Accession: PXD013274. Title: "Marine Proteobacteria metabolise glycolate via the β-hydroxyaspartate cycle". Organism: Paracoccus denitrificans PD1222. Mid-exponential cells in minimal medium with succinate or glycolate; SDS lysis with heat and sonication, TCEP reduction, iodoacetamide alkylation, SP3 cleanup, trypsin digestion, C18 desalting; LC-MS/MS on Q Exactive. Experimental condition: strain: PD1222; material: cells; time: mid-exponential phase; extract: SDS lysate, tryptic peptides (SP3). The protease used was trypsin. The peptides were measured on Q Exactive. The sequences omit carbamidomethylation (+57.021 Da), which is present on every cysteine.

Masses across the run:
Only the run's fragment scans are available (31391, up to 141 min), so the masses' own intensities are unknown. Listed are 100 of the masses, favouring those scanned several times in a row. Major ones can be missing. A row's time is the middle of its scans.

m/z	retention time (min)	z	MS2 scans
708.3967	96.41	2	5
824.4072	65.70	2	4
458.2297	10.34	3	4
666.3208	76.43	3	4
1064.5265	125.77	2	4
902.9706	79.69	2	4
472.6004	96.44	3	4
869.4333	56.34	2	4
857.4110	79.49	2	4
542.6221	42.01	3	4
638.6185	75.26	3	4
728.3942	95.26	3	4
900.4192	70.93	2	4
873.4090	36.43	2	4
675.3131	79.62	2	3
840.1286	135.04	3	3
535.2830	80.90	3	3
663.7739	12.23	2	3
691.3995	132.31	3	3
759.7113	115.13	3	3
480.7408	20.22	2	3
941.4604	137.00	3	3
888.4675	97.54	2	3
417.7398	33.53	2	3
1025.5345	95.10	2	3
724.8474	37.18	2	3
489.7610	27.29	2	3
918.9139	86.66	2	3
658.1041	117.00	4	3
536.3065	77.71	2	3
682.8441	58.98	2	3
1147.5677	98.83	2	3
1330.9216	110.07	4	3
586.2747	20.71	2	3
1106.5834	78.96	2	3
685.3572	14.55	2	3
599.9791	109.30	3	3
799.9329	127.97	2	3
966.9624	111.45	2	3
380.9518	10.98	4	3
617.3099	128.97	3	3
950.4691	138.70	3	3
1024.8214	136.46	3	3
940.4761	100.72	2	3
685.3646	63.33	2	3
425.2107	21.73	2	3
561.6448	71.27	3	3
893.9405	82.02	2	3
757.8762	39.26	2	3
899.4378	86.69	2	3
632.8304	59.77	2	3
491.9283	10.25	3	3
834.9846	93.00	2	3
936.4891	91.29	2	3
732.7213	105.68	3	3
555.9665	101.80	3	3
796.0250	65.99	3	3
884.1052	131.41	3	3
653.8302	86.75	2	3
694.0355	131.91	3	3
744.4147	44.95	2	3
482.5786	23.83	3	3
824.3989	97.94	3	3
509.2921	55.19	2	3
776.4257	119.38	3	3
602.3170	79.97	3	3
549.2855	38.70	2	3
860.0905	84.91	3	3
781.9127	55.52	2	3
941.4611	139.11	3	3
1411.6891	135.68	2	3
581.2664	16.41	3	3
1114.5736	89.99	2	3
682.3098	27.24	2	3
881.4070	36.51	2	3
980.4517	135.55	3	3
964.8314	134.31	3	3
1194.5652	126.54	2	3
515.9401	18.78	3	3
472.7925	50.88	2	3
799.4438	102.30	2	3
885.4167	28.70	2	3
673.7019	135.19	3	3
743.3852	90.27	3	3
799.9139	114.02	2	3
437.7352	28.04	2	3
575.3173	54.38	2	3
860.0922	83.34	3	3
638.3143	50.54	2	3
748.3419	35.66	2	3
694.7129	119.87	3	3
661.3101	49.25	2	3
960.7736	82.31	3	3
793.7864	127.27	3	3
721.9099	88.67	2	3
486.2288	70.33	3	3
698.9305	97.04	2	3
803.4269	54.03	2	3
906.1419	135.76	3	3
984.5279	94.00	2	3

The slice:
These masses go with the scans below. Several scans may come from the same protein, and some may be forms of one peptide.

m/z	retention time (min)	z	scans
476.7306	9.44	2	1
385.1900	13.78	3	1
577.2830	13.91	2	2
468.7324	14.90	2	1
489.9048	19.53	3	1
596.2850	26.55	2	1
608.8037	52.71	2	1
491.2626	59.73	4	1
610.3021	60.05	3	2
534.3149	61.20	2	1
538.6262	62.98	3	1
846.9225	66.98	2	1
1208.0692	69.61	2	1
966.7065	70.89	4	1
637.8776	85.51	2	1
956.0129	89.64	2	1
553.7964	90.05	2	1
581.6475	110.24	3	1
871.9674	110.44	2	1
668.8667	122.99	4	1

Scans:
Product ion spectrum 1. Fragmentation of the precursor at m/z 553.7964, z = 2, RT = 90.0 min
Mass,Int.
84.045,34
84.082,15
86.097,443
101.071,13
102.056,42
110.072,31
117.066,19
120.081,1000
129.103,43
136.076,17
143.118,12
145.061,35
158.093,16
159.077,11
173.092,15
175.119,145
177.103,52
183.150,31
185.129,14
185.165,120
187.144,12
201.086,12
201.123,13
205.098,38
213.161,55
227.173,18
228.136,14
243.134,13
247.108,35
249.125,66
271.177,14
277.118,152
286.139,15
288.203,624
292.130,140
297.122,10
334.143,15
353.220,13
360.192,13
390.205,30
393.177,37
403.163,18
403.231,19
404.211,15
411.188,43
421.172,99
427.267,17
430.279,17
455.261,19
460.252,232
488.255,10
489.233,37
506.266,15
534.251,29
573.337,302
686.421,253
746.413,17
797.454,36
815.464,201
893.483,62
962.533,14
Top candidate: SGFELLGDLR (prob. 99%)
Identified fragments: 175.119 [y1+] | 288.203 [y2+] | 403.231 [y3+] | 460.252 [y4+] | 573.337 [y5+] | 686.421 [y6+] | 815.464 [y7+] | 962.533 [y8+] | 145.061 [b2+] | 292.130 [b3+] | 421.172 [b4+] | 158.093 [y1-NH3+] | 271.177 [y2-NH3+] | 797.454 [y7-H2O+] | 403.163 [b4-H2O+] | 117.066 [a2+] | 393.177 [a4+] | 177.103 [int(GF-CO)] | 205.098 [int(GF)] | 243.134 [int(EL)] | 249.125 [int(FE-CO)] | 277.118 [int(FE)] | 286.139 [int(LGD)] | 334.143 [int(GFE)] | 390.205 [int(FEL)] | 84.045 [immonium E-H2O] | 86.097 [immonium L/I] | 102.056 [immonium E] | 120.081 [immonium F]

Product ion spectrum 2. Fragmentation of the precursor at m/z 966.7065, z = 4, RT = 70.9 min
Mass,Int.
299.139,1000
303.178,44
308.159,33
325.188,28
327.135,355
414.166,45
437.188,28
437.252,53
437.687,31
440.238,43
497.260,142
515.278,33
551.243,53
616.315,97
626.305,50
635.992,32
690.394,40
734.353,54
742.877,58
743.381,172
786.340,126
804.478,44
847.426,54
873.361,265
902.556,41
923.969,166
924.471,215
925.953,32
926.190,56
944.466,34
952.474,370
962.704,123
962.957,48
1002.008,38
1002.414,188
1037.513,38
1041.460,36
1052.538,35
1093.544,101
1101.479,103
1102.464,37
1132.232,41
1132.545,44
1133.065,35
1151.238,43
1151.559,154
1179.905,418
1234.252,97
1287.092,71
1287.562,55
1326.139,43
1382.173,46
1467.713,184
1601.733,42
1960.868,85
Top candidate: YYSGDGLERPLSFDCTVGPGPKPGVIVESCEGHGAR (prob. 99%)
Identified fragments: 303.178 [y3+] | 440.238 [y4+] | 497.260 [y5+] | 626.305 [y6+] | 786.340 [y7+] | 873.361 [y8+] | 437.188 [y8++] | 1002.414 [y9+] | 1101.479 [y10+] | 551.243 [y10++] | 1467.713 [y14+] | 734.353 [y14++] | 923.969 [y18++] | 616.315 [y18+++] | 952.474 [y19++] | 1002.008 [y20++] | 1052.538 [y21++] | 1132.545 [y22++] | 1093.544 [y31+++] | 1179.905 [y34+++] | 1234.252 [y35+++] | 327.135 [b2+] | 414.166 [b3+] | 1041.460 [b9+] | 1960.868 [b17+] | 1382.173 [b26++] | 299.139 [a2+] | 437.687 [y8++ M+1] | 924.471 [y18++ M+1]

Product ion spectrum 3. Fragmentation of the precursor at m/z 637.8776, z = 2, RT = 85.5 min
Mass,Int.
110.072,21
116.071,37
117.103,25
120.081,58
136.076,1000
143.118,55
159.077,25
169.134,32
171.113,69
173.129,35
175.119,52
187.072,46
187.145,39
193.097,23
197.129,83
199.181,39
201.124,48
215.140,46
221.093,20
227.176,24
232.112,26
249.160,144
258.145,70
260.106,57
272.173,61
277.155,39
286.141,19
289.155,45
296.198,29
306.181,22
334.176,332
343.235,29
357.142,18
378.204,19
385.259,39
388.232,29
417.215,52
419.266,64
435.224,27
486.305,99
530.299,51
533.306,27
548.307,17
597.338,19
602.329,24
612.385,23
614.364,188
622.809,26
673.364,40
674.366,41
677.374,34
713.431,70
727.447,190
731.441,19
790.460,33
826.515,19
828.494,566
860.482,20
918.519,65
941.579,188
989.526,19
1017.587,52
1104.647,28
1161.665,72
Top candidate: LGYITIQTLRP (prob. 99%)
Identified fragments: 116.071 [y1+] | 272.173 [y2+] | 385.259 [y3+] | 486.305 [y4+] | 614.364 [y5+] | 727.447 [y6+] | 828.494 [y7+] | 941.579 [y8+] | 1104.647 [y9+] | 1161.665 [y10+] | 171.113 [b2+] | 334.176 [b3+] | 548.307 [b5+] | 597.338 [y5-NH3+] | 530.299 [b5-H2O+] | 143.118 [a2+] | 306.181 [a3+] | 187.145 [int(IT-CO)] | 193.097 [int(GY-CO)] | 197.129 [int(IT-H2O)] | 215.140 [int(IT)] | 221.093 [int(GY)] | 249.160 [int(YI-CO)] | 277.155 [int(YI)] | 378.204 [int(YIT)] | 435.224 [int(GYIT)] | 136.076 [immonium Y]
Another precursor seems to contribute: SLGIPVVPGSDGGVADVAAAR, charge 3, m/z 636.68; its peaks: 175.119 [y1+] | 201.124 [b2+] | 258.145 [b3+] | 388.232 [y4+] | 602.329 [y6+] | 673.364 [y7+]

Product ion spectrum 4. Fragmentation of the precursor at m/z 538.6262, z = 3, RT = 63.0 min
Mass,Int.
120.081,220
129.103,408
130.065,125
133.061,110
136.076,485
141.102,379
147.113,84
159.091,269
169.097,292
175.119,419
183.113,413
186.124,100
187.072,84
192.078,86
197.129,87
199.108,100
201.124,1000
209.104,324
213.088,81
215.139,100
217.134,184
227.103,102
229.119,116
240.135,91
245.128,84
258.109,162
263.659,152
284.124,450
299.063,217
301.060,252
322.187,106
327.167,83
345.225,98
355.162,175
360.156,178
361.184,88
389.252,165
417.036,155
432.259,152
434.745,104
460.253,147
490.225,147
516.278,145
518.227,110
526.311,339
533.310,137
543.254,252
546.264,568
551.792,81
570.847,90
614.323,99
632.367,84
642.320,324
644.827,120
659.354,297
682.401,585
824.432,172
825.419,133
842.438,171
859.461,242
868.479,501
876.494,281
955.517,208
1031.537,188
Top candidate: REEQVLSLLGQGER (prob. 99%)
Identified fragments: 175.119 [y1+] | 361.184 [y3+] | 245.128 [y4++] | 546.264 [y5+] | 659.354 [y6+] | 859.461 [y8+] | 543.254 [b4+] | 642.320 [b5+] | 842.438 [b7+] | 955.517 [b8+] | 824.432 [b7-H2O+] | 825.419 [b7-NH3+] | 614.323 [a5+]

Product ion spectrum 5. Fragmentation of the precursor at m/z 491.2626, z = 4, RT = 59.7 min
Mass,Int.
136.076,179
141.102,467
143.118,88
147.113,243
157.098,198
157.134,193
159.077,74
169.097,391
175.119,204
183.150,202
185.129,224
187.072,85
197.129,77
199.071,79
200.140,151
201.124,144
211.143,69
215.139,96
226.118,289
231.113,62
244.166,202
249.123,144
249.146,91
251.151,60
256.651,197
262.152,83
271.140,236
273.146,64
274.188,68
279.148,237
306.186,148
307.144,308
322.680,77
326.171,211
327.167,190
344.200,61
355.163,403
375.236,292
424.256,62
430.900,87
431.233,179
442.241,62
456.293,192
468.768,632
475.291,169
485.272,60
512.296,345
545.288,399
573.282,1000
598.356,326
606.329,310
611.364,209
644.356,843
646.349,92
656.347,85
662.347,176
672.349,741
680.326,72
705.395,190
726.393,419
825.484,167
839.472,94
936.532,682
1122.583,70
Top candidate: LRDGMVPAGEPLDVHLSR (prob. 99%)
Identified fragments: 175.119 [y1+] | 262.152 [y2+] | 375.236 [y3+] | 512.296 [y4+] | 256.651 [y4++] | 611.364 [y5+] | 306.186 [y5++] | 726.393 [y6+] | 839.472 [y7+] | 936.532 [y8+] | 468.768 [y8++] | 1122.583 [y10+] | 430.900 [y12+++] | 442.241 [b4+] | 573.282 [b5+] | 672.349 [b6+] | 545.288 [a5+] | 644.356 [a6+] | 226.118 [int(PAG)] | 326.171 [int(PLD)] | 355.163 [int(PAGE)]

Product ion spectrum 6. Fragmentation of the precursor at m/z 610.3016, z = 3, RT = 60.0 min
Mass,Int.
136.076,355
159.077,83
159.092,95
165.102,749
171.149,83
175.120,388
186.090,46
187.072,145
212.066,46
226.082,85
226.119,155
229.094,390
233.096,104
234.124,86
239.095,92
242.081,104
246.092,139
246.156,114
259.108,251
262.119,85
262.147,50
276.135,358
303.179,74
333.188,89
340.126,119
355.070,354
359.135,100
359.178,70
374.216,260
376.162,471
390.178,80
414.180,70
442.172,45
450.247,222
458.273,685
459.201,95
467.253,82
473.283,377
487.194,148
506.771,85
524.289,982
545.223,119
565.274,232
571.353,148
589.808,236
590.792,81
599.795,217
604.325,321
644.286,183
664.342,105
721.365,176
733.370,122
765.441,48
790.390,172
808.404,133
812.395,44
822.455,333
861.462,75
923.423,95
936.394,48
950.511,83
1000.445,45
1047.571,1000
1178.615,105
Top candidate: FQNNFMPQGGHLPVSR (prob. 99%)
Identified fragments: 175.120 [y1+] | 262.147 [y2+] | 458.273 [y4+] | 571.353 [y5+] | 765.441 [y7+] | 822.455 [y8+] | 950.511 [y9+] | 1047.571 [y10+] | 524.289 [y10++] | 1178.615 [y11+] | 589.808 [y11++] | 276.135 [b2+] | 390.178 [b3+] | 374.216 [y7-H2O++] | 467.253 [y9-NH3++] | 259.108 [b2-NH3+] | 487.194 [b4-NH3+] | 226.119 [int(PQ)] | 229.094 [int(NN)] | 234.124 [int(NF-CO)] | 262.119 [int(NF)] | 376.162 [int(NNF)] | 414.180 [int(MPQG)]
Another precursor seems to contribute: MEFHVYETGEMVQAR, charge 3, m/z 609.61; its peaks: 246.156 [y2+] | 473.283 [y4+] | 604.325 [y5+] | 644.286 [b5+] | 733.370 [y6+] | 790.390 [y7+] | 936.394 [b7+]

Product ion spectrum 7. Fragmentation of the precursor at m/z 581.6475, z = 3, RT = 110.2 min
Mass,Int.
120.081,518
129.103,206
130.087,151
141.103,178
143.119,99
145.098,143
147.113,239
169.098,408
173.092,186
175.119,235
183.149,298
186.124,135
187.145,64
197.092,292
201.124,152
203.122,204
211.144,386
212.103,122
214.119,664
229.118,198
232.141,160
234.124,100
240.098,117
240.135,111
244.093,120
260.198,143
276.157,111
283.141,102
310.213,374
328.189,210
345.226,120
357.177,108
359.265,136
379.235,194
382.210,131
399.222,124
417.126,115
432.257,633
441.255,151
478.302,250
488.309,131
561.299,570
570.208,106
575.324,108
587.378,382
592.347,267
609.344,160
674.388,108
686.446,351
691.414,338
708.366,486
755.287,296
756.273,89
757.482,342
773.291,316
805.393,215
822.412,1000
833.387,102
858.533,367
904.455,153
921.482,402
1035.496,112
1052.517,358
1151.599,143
Top candidate: VNPAPLVMVNFESLGR (prob. 99%)
Identified fragments: 175.119 [y1+] | 232.141 [y2+] | 345.226 [y3+] | 432.257 [y4+] | 561.299 [y5+] | 708.366 [y6+] | 822.412 [y7+] | 921.482 [y8+] | 1052.517 [y9+] | 1151.599 [y10+] | 214.119 [b2+] | 382.210 [b4+] | 592.347 [b6+] | 691.414 [b7+] | 805.393 [y7-NH3+] | 904.455 [y8-NH3+] | 1035.496 [y9-NH3+] | 197.092 [b2-NH3+] | 575.324 [b6-NH3+] | 674.388 [b7-NH3+] | 186.124 [a2+] | 141.103 [int(PA-CO)] | 169.098 [int(PA)] | 183.149 [int(PL-CO)] | 201.124 [int(SL)] | 211.144 [int(PL)] | 212.103 [int(NP)] | 283.141 [int(NPA)] | 310.213 [int(PLV)] | 379.235 [int(PAPL)] | 441.255 [int(PLVM)] | 478.302 [int(PAPLV)] | 609.344 [int(PAPLVM)] | 120.081 [immonium F]
Another precursor seems to contribute: QDIDDADITAVVEVLK, charge 3, m/z 581.97; its peaks: 147.113 [y1+] | 244.093 [b2+] | 260.198 [y2+] | 357.177 [b3+] | 359.265 [y3+] | 488.309 [y4+] | 587.378 [y5+] | 686.446 [y6+] | 757.482 [y7+] | 773.291 [b7+] | 858.533 [y8+]

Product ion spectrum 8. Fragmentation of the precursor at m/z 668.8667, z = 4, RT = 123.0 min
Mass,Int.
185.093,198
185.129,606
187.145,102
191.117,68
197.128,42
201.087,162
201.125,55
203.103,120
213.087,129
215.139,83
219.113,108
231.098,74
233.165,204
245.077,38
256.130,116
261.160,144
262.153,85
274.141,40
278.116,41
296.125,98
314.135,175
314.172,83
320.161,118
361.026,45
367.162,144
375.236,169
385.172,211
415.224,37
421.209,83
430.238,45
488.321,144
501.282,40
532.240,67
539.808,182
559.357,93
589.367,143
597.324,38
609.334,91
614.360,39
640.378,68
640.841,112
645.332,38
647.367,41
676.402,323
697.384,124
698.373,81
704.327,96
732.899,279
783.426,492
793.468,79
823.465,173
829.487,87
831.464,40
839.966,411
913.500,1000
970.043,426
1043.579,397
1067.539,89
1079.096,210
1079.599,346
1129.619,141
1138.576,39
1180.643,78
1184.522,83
Top candidate: LAETTAFIFLTALSDREPHLTGLR (prob. 99%)
Identified fragments: 559.357 [y5+] | 793.468 [y7+] | 539.808 [y9++] | 597.324 [y10++] | 640.841 [y11++] | 697.384 [y12++] | 732.899 [y13++] | 783.426 [y14++] | 839.966 [y15++] | 913.500 [y16++] | 609.334 [y16+++] | 970.043 [y17++] | 1043.579 [y18++] | 1079.096 [y19++] | 1129.619 [y20++] | 185.129 [b2+] | 314.172 [b3+] | 415.224 [b4+] | 185.093 [int(TT-H2O)] | 191.117 [int(AF-CO)] | 201.087 [int(AE)] | 201.125 [int(LS)] | 203.103 [int(TT)] | 213.087 [int(ET-H2O)] | 219.113 [int(AF)] | 231.098 [int(ET)] | 233.165 [int(FI-CO)] | 256.130 [int(TTA-H2O)] | 261.160 [int(FI)] | 274.141 [int(TTA)] | 320.161 [int(TAF)] | 421.209 [int(TTAF)] | 1079.599 [y19++ M+1]
Another precursor seems to contribute: ITGGYETFADEFSTILSR, charge 3, m/z 669.66; its peaks: 215.139 [b2+] | 262.153 [y2+] | 375.236 [y3+] | 488.321 [y4+] | 589.367 [y5+] | 676.402 [y6+] | 823.465 [y7+] | 1067.539 [y9+] | 1138.576 [y10+]

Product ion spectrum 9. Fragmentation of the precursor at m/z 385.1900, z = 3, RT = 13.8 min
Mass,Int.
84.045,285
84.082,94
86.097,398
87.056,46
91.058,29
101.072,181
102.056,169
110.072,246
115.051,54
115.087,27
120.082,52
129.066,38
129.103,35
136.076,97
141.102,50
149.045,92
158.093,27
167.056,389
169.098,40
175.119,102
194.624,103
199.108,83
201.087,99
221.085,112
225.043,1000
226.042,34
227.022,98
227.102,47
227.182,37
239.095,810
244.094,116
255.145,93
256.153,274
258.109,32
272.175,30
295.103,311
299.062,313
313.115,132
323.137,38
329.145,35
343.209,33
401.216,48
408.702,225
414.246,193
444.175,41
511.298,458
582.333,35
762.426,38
Top candidate: GGEAEQAPAAPR (prob. 99%)
Identified fragments: 175.119 [y1+] | 272.175 [y2+] | 343.209 [y3+] | 414.246 [y4+] | 511.298 [y5+] | 256.153 [y5++] | 582.333 [y6+] | 115.051 [b2+] | 244.094 [b3+] | 444.175 [b5+] | 158.093 [y1-NH3+] | 255.145 [y2-NH3+] | 87.056 [a2+] | 258.109 [int(GEA)] | 329.145 [int(AEQ)] | 84.045 [immonium E-H2O] | 101.072 [immonium Q] | 102.056 [immonium E]

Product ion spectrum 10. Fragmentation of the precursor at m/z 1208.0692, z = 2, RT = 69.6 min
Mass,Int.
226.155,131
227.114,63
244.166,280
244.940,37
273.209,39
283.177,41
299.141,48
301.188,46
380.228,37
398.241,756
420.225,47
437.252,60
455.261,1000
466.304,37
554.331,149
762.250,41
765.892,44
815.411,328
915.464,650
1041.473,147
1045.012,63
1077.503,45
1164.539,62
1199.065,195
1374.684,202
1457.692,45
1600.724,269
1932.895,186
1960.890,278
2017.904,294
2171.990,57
Top candidate: YYSGDGLERPLSFDCTVGPGPK (prob. 99%)
Identified fragments: 244.166 [y2+] | 301.188 [y3+] | 398.241 [y4+] | 455.261 [y5+] | 554.331 [y6+] | 815.411 [y8+] | 1077.503 [y10+] | 1164.539 [y11+] | 1374.684 [y13+] | 765.892 [y14++] | 915.464 [y17++] | 1045.012 [y20++] | 1041.473 [b9+] | 1600.724 [b14+] | 1960.890 [b17+] | 2017.904 [b18+] | 2171.990 [b20+] | 226.155 [y2-H2O+] | 283.177 [y3-H2O+] | 380.228 [y4-H2O+] | 299.141 [a2+] | 1932.895 [a17+] | 1199.065 [p-H2O++]

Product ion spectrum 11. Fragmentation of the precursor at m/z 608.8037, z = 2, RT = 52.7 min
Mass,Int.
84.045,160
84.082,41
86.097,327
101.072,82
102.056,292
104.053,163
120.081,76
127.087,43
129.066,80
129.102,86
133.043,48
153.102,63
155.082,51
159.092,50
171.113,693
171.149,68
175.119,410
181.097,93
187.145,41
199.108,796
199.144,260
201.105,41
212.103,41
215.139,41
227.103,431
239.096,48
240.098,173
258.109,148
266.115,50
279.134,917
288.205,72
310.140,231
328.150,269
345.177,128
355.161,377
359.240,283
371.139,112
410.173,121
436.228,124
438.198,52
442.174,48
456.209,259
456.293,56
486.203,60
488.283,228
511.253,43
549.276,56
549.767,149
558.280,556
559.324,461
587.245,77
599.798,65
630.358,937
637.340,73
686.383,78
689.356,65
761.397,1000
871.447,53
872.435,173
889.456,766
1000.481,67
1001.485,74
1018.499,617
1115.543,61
Top candidate: TPEQMAAEALR (prob. 99%)
Identified fragments: 175.119 [y1+] | 288.205 [y2+] | 359.240 [y3+] | 488.283 [y4+] | 559.324 [y5+] | 630.358 [y6+] | 761.397 [y7+] | 889.456 [y8+] | 1018.499 [y9+] | 1115.543 [y10+] | 558.280 [y10++] | 199.108 [b2+] | 328.150 [b3+] | 456.209 [b4+] | 587.245 [b5+] | 871.447 [y8-H2O+] | 872.435 [y8-NH3+] | 436.228 [y8-H2O++] | 1000.481 [y9-H2O+] | 549.276 [y10-H2O++] | 549.767 [y10-NH3++] | 181.097 [b2-H2O+] | 310.140 [b3-H2O+] | 438.198 [b4-H2O+] | 171.113 [a2+] | 599.798 [p-H2O++] | 227.103 [int(PE)] | 240.098 [int(EQ-H2O)] | 258.109 [int(EQ)] | 355.161 [int(PEQ)] | 486.203 [int(PEQM)] | 84.045 [immonium E-H2O] | 86.097 [immonium L/I] | 101.072 [immonium Q] | 102.056 [immonium E] | 104.053 [immonium M] | 1001.485 [y9-H2O+ M+1]

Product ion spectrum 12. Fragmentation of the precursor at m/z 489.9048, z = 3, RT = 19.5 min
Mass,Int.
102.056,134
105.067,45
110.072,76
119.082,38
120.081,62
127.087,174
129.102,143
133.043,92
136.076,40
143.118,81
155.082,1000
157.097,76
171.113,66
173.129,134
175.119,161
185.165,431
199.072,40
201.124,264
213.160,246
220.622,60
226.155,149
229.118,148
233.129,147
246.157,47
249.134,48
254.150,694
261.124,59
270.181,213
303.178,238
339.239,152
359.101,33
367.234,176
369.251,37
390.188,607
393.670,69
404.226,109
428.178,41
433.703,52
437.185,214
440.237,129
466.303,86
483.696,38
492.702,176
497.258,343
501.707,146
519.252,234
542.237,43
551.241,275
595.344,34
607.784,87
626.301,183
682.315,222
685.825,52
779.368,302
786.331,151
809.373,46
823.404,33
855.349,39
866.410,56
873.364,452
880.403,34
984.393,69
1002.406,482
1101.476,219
Relative to scan 2, this peptide measures about 2396.10 Da lighter. Recurring here: that scan's y5+, y6+, y7+, y8+, y8++, y9+, y10+ and y10++.
Top candidate: PGVIVESCEGHGAR (prob. 99%)
Identified fragments: 175.119 [y1+] | 246.157 [y2+] | 303.178 [y3+] | 440.237 [y4+] | 220.622 [y4++] | 497.258 [y5+] | 249.134 [y5++] | 626.301 [y6+] | 786.331 [y7+] | 393.670 [y7++] | 873.364 [y8+] | 437.185 [y8++] | 1002.406 [y9+] | 501.707 [y9++] | 1101.476 [y10+] | 551.241 [y10++] | 607.784 [y11++] | 685.825 [y13++] | 155.082 [b2+] | 254.150 [b3+] | 367.234 [b4+] | 466.303 [b5+] | 595.344 [b6+] | 855.349 [y8-H2O+] | 428.178 [y8-H2O++] | 984.393 [y9-H2O+] | 492.702 [y9-H2O++] | 542.237 [y10-H2O++] | 127.087 [a2+] | 226.155 [a3+] | 339.239 [a4+] | 129.102 [int(GV-CO)] | 157.097 [int(GV)] | 185.165 [int(VI-CO)] | 201.124 [int(VE-CO)] | 213.160 [int(VI)] | 229.118 [int(VE)] | 270.181 [int(GVI)] | 369.251 [int(GVIV)] | 102.056 [immonium E] | 110.072 [immonium H] | 133.043 [immonium C(cam)]

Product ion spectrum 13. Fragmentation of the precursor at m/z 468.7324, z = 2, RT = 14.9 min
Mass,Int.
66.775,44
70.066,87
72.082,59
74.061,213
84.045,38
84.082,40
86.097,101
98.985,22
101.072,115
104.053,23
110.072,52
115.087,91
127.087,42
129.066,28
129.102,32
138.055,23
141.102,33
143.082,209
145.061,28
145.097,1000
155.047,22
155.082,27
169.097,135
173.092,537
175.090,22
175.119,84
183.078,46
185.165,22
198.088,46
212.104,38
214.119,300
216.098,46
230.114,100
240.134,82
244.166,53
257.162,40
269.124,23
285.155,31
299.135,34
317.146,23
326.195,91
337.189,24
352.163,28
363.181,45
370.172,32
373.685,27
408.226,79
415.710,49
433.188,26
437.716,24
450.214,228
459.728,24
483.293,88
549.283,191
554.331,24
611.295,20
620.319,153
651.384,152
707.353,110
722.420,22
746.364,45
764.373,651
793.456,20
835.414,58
Top candidate: TAGSAVSGMR (prob. 99%)
Identified fragments: 175.119 [y1+] | 363.181 [y3+] | 450.214 [y4+] | 549.283 [y5+] | 620.319 [y6+] | 707.353 [y7+] | 764.373 [y8+] | 835.414 [y9+] | 173.092 [b2+] | 230.114 [b3+] | 317.146 [b4+] | 433.188 [y4-NH3+] | 746.364 [y8-H2O+] | 373.685 [y8-H2O++] | 155.082 [b2-H2O+] | 212.104 [b3-H2O+] | 299.135 [b4-H2O+] | 370.172 [b5-H2O+] | 74.061 [a1+] | 145.097 [a2+] | 459.728 [p-H2O++] | 101.072 [int(AG-CO)] | 129.066 [int(AG)] | 145.061 [int(GS)] | 198.088 [int(AGS-H2O)] | 216.098 [int(AGS)] | 72.082 [immonium V] | 104.053 [immonium M]

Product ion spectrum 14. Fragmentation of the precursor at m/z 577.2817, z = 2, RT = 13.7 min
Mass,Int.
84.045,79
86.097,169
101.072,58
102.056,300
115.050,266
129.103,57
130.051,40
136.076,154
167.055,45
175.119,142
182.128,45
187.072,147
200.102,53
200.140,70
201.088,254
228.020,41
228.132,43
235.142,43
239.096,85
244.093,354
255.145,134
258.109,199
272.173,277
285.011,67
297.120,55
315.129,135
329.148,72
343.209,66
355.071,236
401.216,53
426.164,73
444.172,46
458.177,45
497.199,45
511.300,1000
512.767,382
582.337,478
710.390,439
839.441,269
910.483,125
The same neutral mass as scan 9, in a different charge state and at about the same time. Recurring here: scan 9's b2+, b3+, b5+, y1+, y2+, y3+, y5+ and y6+.
Top candidate: GGEAEQAPAAPR (prob. 99%)
Identified fragments: 175.119 [y1+] | 272.173 [y2+] | 343.209 [y3+] | 511.300 [y5+] | 582.337 [y6+] | 710.390 [y7+] | 839.441 [y8+] | 910.483 [y9+] | 115.050 [b2+] | 244.093 [b3+] | 315.129 [b4+] | 444.172 [b5+] | 255.145 [y2-NH3+] | 297.120 [b4-H2O+] | 426.164 [b5-H2O+] | 187.072 [int(GE)] | 200.102 [int(QA)] | 201.088 [int(EA)] | 258.109 [int(EQ)] | 329.148 [int(AEQ)] | 84.045 [immonium E-H2O] | 101.072 [immonium Q] | 102.056 [immonium E]

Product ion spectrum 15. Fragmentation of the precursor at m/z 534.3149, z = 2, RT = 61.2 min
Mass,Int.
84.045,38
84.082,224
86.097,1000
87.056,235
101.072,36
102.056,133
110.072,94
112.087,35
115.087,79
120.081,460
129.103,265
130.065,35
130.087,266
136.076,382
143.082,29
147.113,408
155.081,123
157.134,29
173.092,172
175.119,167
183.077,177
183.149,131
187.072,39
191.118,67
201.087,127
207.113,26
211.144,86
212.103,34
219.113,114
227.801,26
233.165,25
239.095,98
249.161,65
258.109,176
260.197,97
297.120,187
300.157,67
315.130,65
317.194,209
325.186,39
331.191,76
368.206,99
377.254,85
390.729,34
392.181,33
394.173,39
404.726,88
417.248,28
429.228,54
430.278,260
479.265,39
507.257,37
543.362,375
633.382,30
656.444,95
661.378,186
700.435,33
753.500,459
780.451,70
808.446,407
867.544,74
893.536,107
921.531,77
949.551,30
Top candidate: EANPLLIAAR (prob. 99%)
Identified fragments: 175.119 [y1+] | 317.194 [y3+] | 430.278 [y4+] | 543.362 [y5+] | 656.444 [y6+] | 753.500 [y7+] | 377.254 [y7++] | 867.544 [y8+] | 201.087 [b2+] | 315.130 [b3+] | 183.077 [b2-H2O+] | 297.120 [b3-H2O+] | 394.173 [b4-H2O+] | 507.257 [b5-H2O+] | 102.056 [a1+] | 173.092 [a2+] | 115.087 [int(AA-CO)] | 143.082 [int(AA)] | 183.149 [int(PL-CO)] | 211.144 [int(PL)] | 212.103 [int(NP)] | 325.186 [int(NPL)] | 84.045 [immonium E-H2O] | 86.097 [immonium L/I] | 87.056 [immonium N] | 112.087 [immonium R-NH3]

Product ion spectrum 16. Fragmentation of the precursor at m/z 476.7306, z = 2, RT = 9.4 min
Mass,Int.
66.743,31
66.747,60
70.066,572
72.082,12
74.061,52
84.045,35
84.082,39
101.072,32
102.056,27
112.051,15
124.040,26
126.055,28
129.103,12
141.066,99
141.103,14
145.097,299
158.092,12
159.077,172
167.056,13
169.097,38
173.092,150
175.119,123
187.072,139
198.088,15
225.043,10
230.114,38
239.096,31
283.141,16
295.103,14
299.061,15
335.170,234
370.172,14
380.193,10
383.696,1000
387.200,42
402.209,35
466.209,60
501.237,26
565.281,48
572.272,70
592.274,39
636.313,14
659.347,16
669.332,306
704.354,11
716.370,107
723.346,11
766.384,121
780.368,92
Relative to scan 13, this peptide measures about 16.00 Da heavier. Shared peaks include that scan's b2+, b3+ and y1+. Shifted by that mass: that scan's y4+ to 466.209, y5+ to 565.281, y6+ to 636.313, y7+ to 723.346, y8+ to 780.368.
Top candidate: TAGSAVSGM[Oxidation]R (prob. 95%)
Identified fragments: 175.119 [y1+] | 466.209 [y4+] | 565.281 [y5+] | 283.141 [y5++] | 636.313 [y6+] | 723.346 [y7+] | 780.368 [y8+] | 173.092 [b2+] | 230.114 [b3+] | 158.092 [y1-NH3+] | 402.209 [y4-CH4SO+] | 659.347 [y7-CH4SO+] | 716.370 [y8-CH4SO+] | 370.172 [b5-H2O+] | 74.061 [a1+] | 145.097 [a2+] | 72.082 [immonium V]

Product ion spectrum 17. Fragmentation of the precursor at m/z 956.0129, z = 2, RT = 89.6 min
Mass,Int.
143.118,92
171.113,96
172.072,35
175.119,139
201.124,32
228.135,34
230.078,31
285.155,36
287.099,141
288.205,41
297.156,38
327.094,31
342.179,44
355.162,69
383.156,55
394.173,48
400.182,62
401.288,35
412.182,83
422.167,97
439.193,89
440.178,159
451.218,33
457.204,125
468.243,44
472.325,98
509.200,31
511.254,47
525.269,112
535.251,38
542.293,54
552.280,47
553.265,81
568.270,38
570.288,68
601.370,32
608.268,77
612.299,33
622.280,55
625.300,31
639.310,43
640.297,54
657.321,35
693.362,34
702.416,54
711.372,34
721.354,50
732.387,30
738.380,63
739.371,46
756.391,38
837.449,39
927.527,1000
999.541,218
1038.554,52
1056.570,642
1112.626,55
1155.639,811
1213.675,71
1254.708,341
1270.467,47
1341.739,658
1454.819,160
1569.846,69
Top candidate: GLGNDLSVVEPQTEALIR (prob. 99%)
Identified fragments: 175.119 [y1+] | 288.205 [y2+] | 401.288 [y3+] | 472.325 [y4+] | 601.370 [y5+] | 702.416 [y6+] | 927.527 [y8+] | 1056.570 [y9+] | 1155.639 [y10+] | 1254.708 [y11+] | 1341.739 [y12+] | 1454.819 [y13+] | 1569.846 [y14+] | 171.113 [b2+] | 228.135 [b3+] | 342.179 [b4+] | 457.204 [b5+] | 570.288 [b6+] | 657.321 [b7+] | 756.391 [b8+] | 1038.554 [y9-H2O+] | 439.193 [b5-H2O+] | 440.178 [b5-NH3+] | 552.280 [b6-H2O+] | 553.265 [b6-NH3+] | 639.310 [b7-H2O+] | 640.297 [b7-NH3+] | 738.380 [b8-H2O+] | 739.371 [b8-NH3+] | 837.449 [b9-H2O+] | 143.118 [a2+] | 542.293 [a6+] | 172.072 [int(GN)] | 201.124 [int(LS)] | 230.078 [int(ND)] | 285.155 [int(LGN)] | 287.099 [int(GND)] | 355.162 [int(EPQ)] | 400.182 [int(LGND)]

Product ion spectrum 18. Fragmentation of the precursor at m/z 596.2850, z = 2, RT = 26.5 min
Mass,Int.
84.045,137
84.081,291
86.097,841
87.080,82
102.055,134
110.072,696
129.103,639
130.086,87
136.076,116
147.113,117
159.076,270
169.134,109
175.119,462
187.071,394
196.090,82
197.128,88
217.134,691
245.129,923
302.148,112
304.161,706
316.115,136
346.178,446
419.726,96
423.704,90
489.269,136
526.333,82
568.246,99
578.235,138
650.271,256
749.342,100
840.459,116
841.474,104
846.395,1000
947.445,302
Top candidate: PFTPVSGSDER (prob. 90%)
Identified fragments: 175.119 [y1+] | 304.161 [y2+] | 650.271 [y6+] | 749.342 [y7+] | 846.395 [y8+] | 423.704 [y8++] | 947.445 [y9+] | 245.129 [b2+] | 346.178 [b3+] | 217.134 [a2+] | 169.134 [int(PV-CO)] | 197.128 [int(PV)] | 84.045 [immonium E-H2O] | 102.055 [immonium E]

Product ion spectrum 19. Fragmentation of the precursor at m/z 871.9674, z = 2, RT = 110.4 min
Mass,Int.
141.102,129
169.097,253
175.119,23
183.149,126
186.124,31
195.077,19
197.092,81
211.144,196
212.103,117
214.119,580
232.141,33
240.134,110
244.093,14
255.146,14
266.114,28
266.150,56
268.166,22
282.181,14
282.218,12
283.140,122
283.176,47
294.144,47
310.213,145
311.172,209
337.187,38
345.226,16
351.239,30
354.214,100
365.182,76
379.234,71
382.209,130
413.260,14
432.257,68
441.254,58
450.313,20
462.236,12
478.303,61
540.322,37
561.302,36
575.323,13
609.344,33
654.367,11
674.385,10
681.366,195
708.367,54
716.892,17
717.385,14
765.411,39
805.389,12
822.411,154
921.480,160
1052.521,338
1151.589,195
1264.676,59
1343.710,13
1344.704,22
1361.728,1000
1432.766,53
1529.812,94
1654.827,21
Same neutral mass as scan 7, in a different charge state and at about the same time. Recurring here: scan 7's y3+, y4+, y5+, y6+, y7+, y8+, y9+ and y10+.
Top candidate: VNPAPLVMVNFESLGR (prob. 98%)
Identified fragments: 175.119 [y1+] | 232.141 [y2+] | 345.226 [y3+] | 432.257 [y4+] | 561.302 [y5+] | 708.367 [y6+] | 822.411 [y7+] | 921.480 [y8+] | 1052.521 [y9+] | 1151.589 [y10+] | 1264.676 [y11+] | 1361.728 [y12+] | 681.366 [y12++] | 1432.766 [y13+] | 716.892 [y13++] | 1529.812 [y14+] | 765.411 [y14++] | 214.119 [b2+] | 311.172 [b3+] | 382.209 [b4+] | 805.389 [y7-NH3+] | 1343.710 [y12-H2O+] | 1344.704 [y12-NH3+] | 197.092 [b2-NH3+] | 294.144 [b3-NH3+] | 365.182 [b4-NH3+] | 462.236 [b5-NH3+] | 575.323 [b6-NH3+] | 674.385 [b7-NH3+] | 186.124 [a2+] | 283.176 [a3+] | 354.214 [a4+] | 141.102 [int(PA-CO)] | 169.097 [int(PA)] | 183.149 [int(PL-CO)] | 211.144 [int(PL)] | 212.103 [int(NP)] | 266.150 [int(PAP)] | 282.181 [int(APL)] | 283.140 [int(NPA)] | 310.213 [int(PLV)] | 379.234 [int(PAPL)] | 441.254 [int(PLVM)] | 478.303 [int(PAPLV)] | 540.322 [int(PLVMV)] | 609.344 [int(PAPLVM)] | 654.367 [int(PLVMVN)]

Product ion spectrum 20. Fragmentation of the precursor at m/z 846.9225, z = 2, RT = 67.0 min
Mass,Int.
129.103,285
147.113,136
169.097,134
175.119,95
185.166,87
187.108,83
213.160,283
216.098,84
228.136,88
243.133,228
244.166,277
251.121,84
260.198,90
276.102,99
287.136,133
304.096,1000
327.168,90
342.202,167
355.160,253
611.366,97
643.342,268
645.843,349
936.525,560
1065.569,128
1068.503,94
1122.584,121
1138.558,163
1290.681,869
Relative to scan 5, the neutral mass is about 269.19 Da lighter. Recurring here: that scan's y1+, y5+, y8+ and y10+. Shifted by that mass: that scan's b5+ to 304.096 (b3+ here).
Top candidate: DGMVPAGEPLDVHLSR (prob. 90%)
Identified fragments: 175.119 [y1+] | 611.366 [y5+] | 936.525 [y8+] | 1065.569 [y9+] | 1122.584 [y10+] | 1290.681 [y12+] | 645.843 [y12++] | 304.096 [b3+] | 276.102 [a3+] | 169.097 [int(PA)] | 355.160 [int(PAGE)]

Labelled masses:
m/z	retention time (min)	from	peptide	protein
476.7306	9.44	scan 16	TAGSAVSGM[Oxidation]R	YjbF family lipoprotein (A1B9K5)
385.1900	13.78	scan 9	GGEAEQAPAAPR	YjbF family lipoprotein (A1B9K5)
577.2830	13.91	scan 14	GGEAEQAPAAPR	YjbF family lipoprotein (A1B9K5)
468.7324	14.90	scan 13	TAGSAVSGMR	YjbF family lipoprotein (A1B9K5)
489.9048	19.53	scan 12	PGVIVESCEGHGAR	YjbF family lipoprotein (A1B9K5)
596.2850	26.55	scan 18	PFTPVSGSDER	-
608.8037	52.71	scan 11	TPEQMAAEALR	YjbF family lipoprotein (A1B9K5)
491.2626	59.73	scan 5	LRDGMVPAGEPLDVHLSR	Two component transcriptional regulator, LuxR family (A1BBA7)
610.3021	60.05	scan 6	FQNNFMPQGGHLPVSR	YjbF family lipoprotein (A1B9K5)
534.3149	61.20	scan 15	EANPLLIAAR	YjbF family lipoprotein (A1B9K5)
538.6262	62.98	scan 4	REEQVLSLLGQGER	Two component transcriptional regulator, LuxR family (A1BBA7)
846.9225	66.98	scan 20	DGMVPAGEPLDVHLSR	Two component transcriptional regulator, LuxR family (A1BBA7)
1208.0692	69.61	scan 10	YYSGDGLERPLSFDCTVGPGPK	YjbF family lipoprotein (A1B9K5)
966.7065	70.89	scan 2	YYSGDGLERPLSFDCTVGPGPKPGVIVESCEGHGAR	YjbF family lipoprotein (A1B9K5)
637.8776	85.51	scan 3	LGYITIQTLRP	YjbF family lipoprotein (A1B9K5)
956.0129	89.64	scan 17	GLGNDLSVVEPQTEALIR	YjbF family lipoprotein (A1B9K5)
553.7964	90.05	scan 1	SGFELLGDLR	Two component transcriptional regulator, LuxR family (A1BBA7)
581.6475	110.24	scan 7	VNPAPLVMVNFESLGR	YjbF family lipoprotein (A1B9K5)
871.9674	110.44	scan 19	VNPAPLVMVNFESLGR	YjbF family lipoprotein (A1B9K5)
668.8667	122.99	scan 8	LAETTAFIFLTALSDREPHLTGLR	Two component transcriptional regulator, LuxR family (A1BBA7)

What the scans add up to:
- Scans 1, 4, 5, 8 and 20: 5 peptides of Two component transcriptional regulator, LuxR family (Pden_4740, A1BBA7). These scans cover residues 11-20, 25-48 and 78-109 of its 160 residues.
- Scans 2, 3, 6, 7, 9, 10, 11, 12, 13, 14, 15, 16, 17 and 19: 11 peptides of YjbF family lipoprotein (Pden_4135, A1B9K5). These scans cover residues 30-88, 124-141, 154-205 and 212-222 of its 222 residues.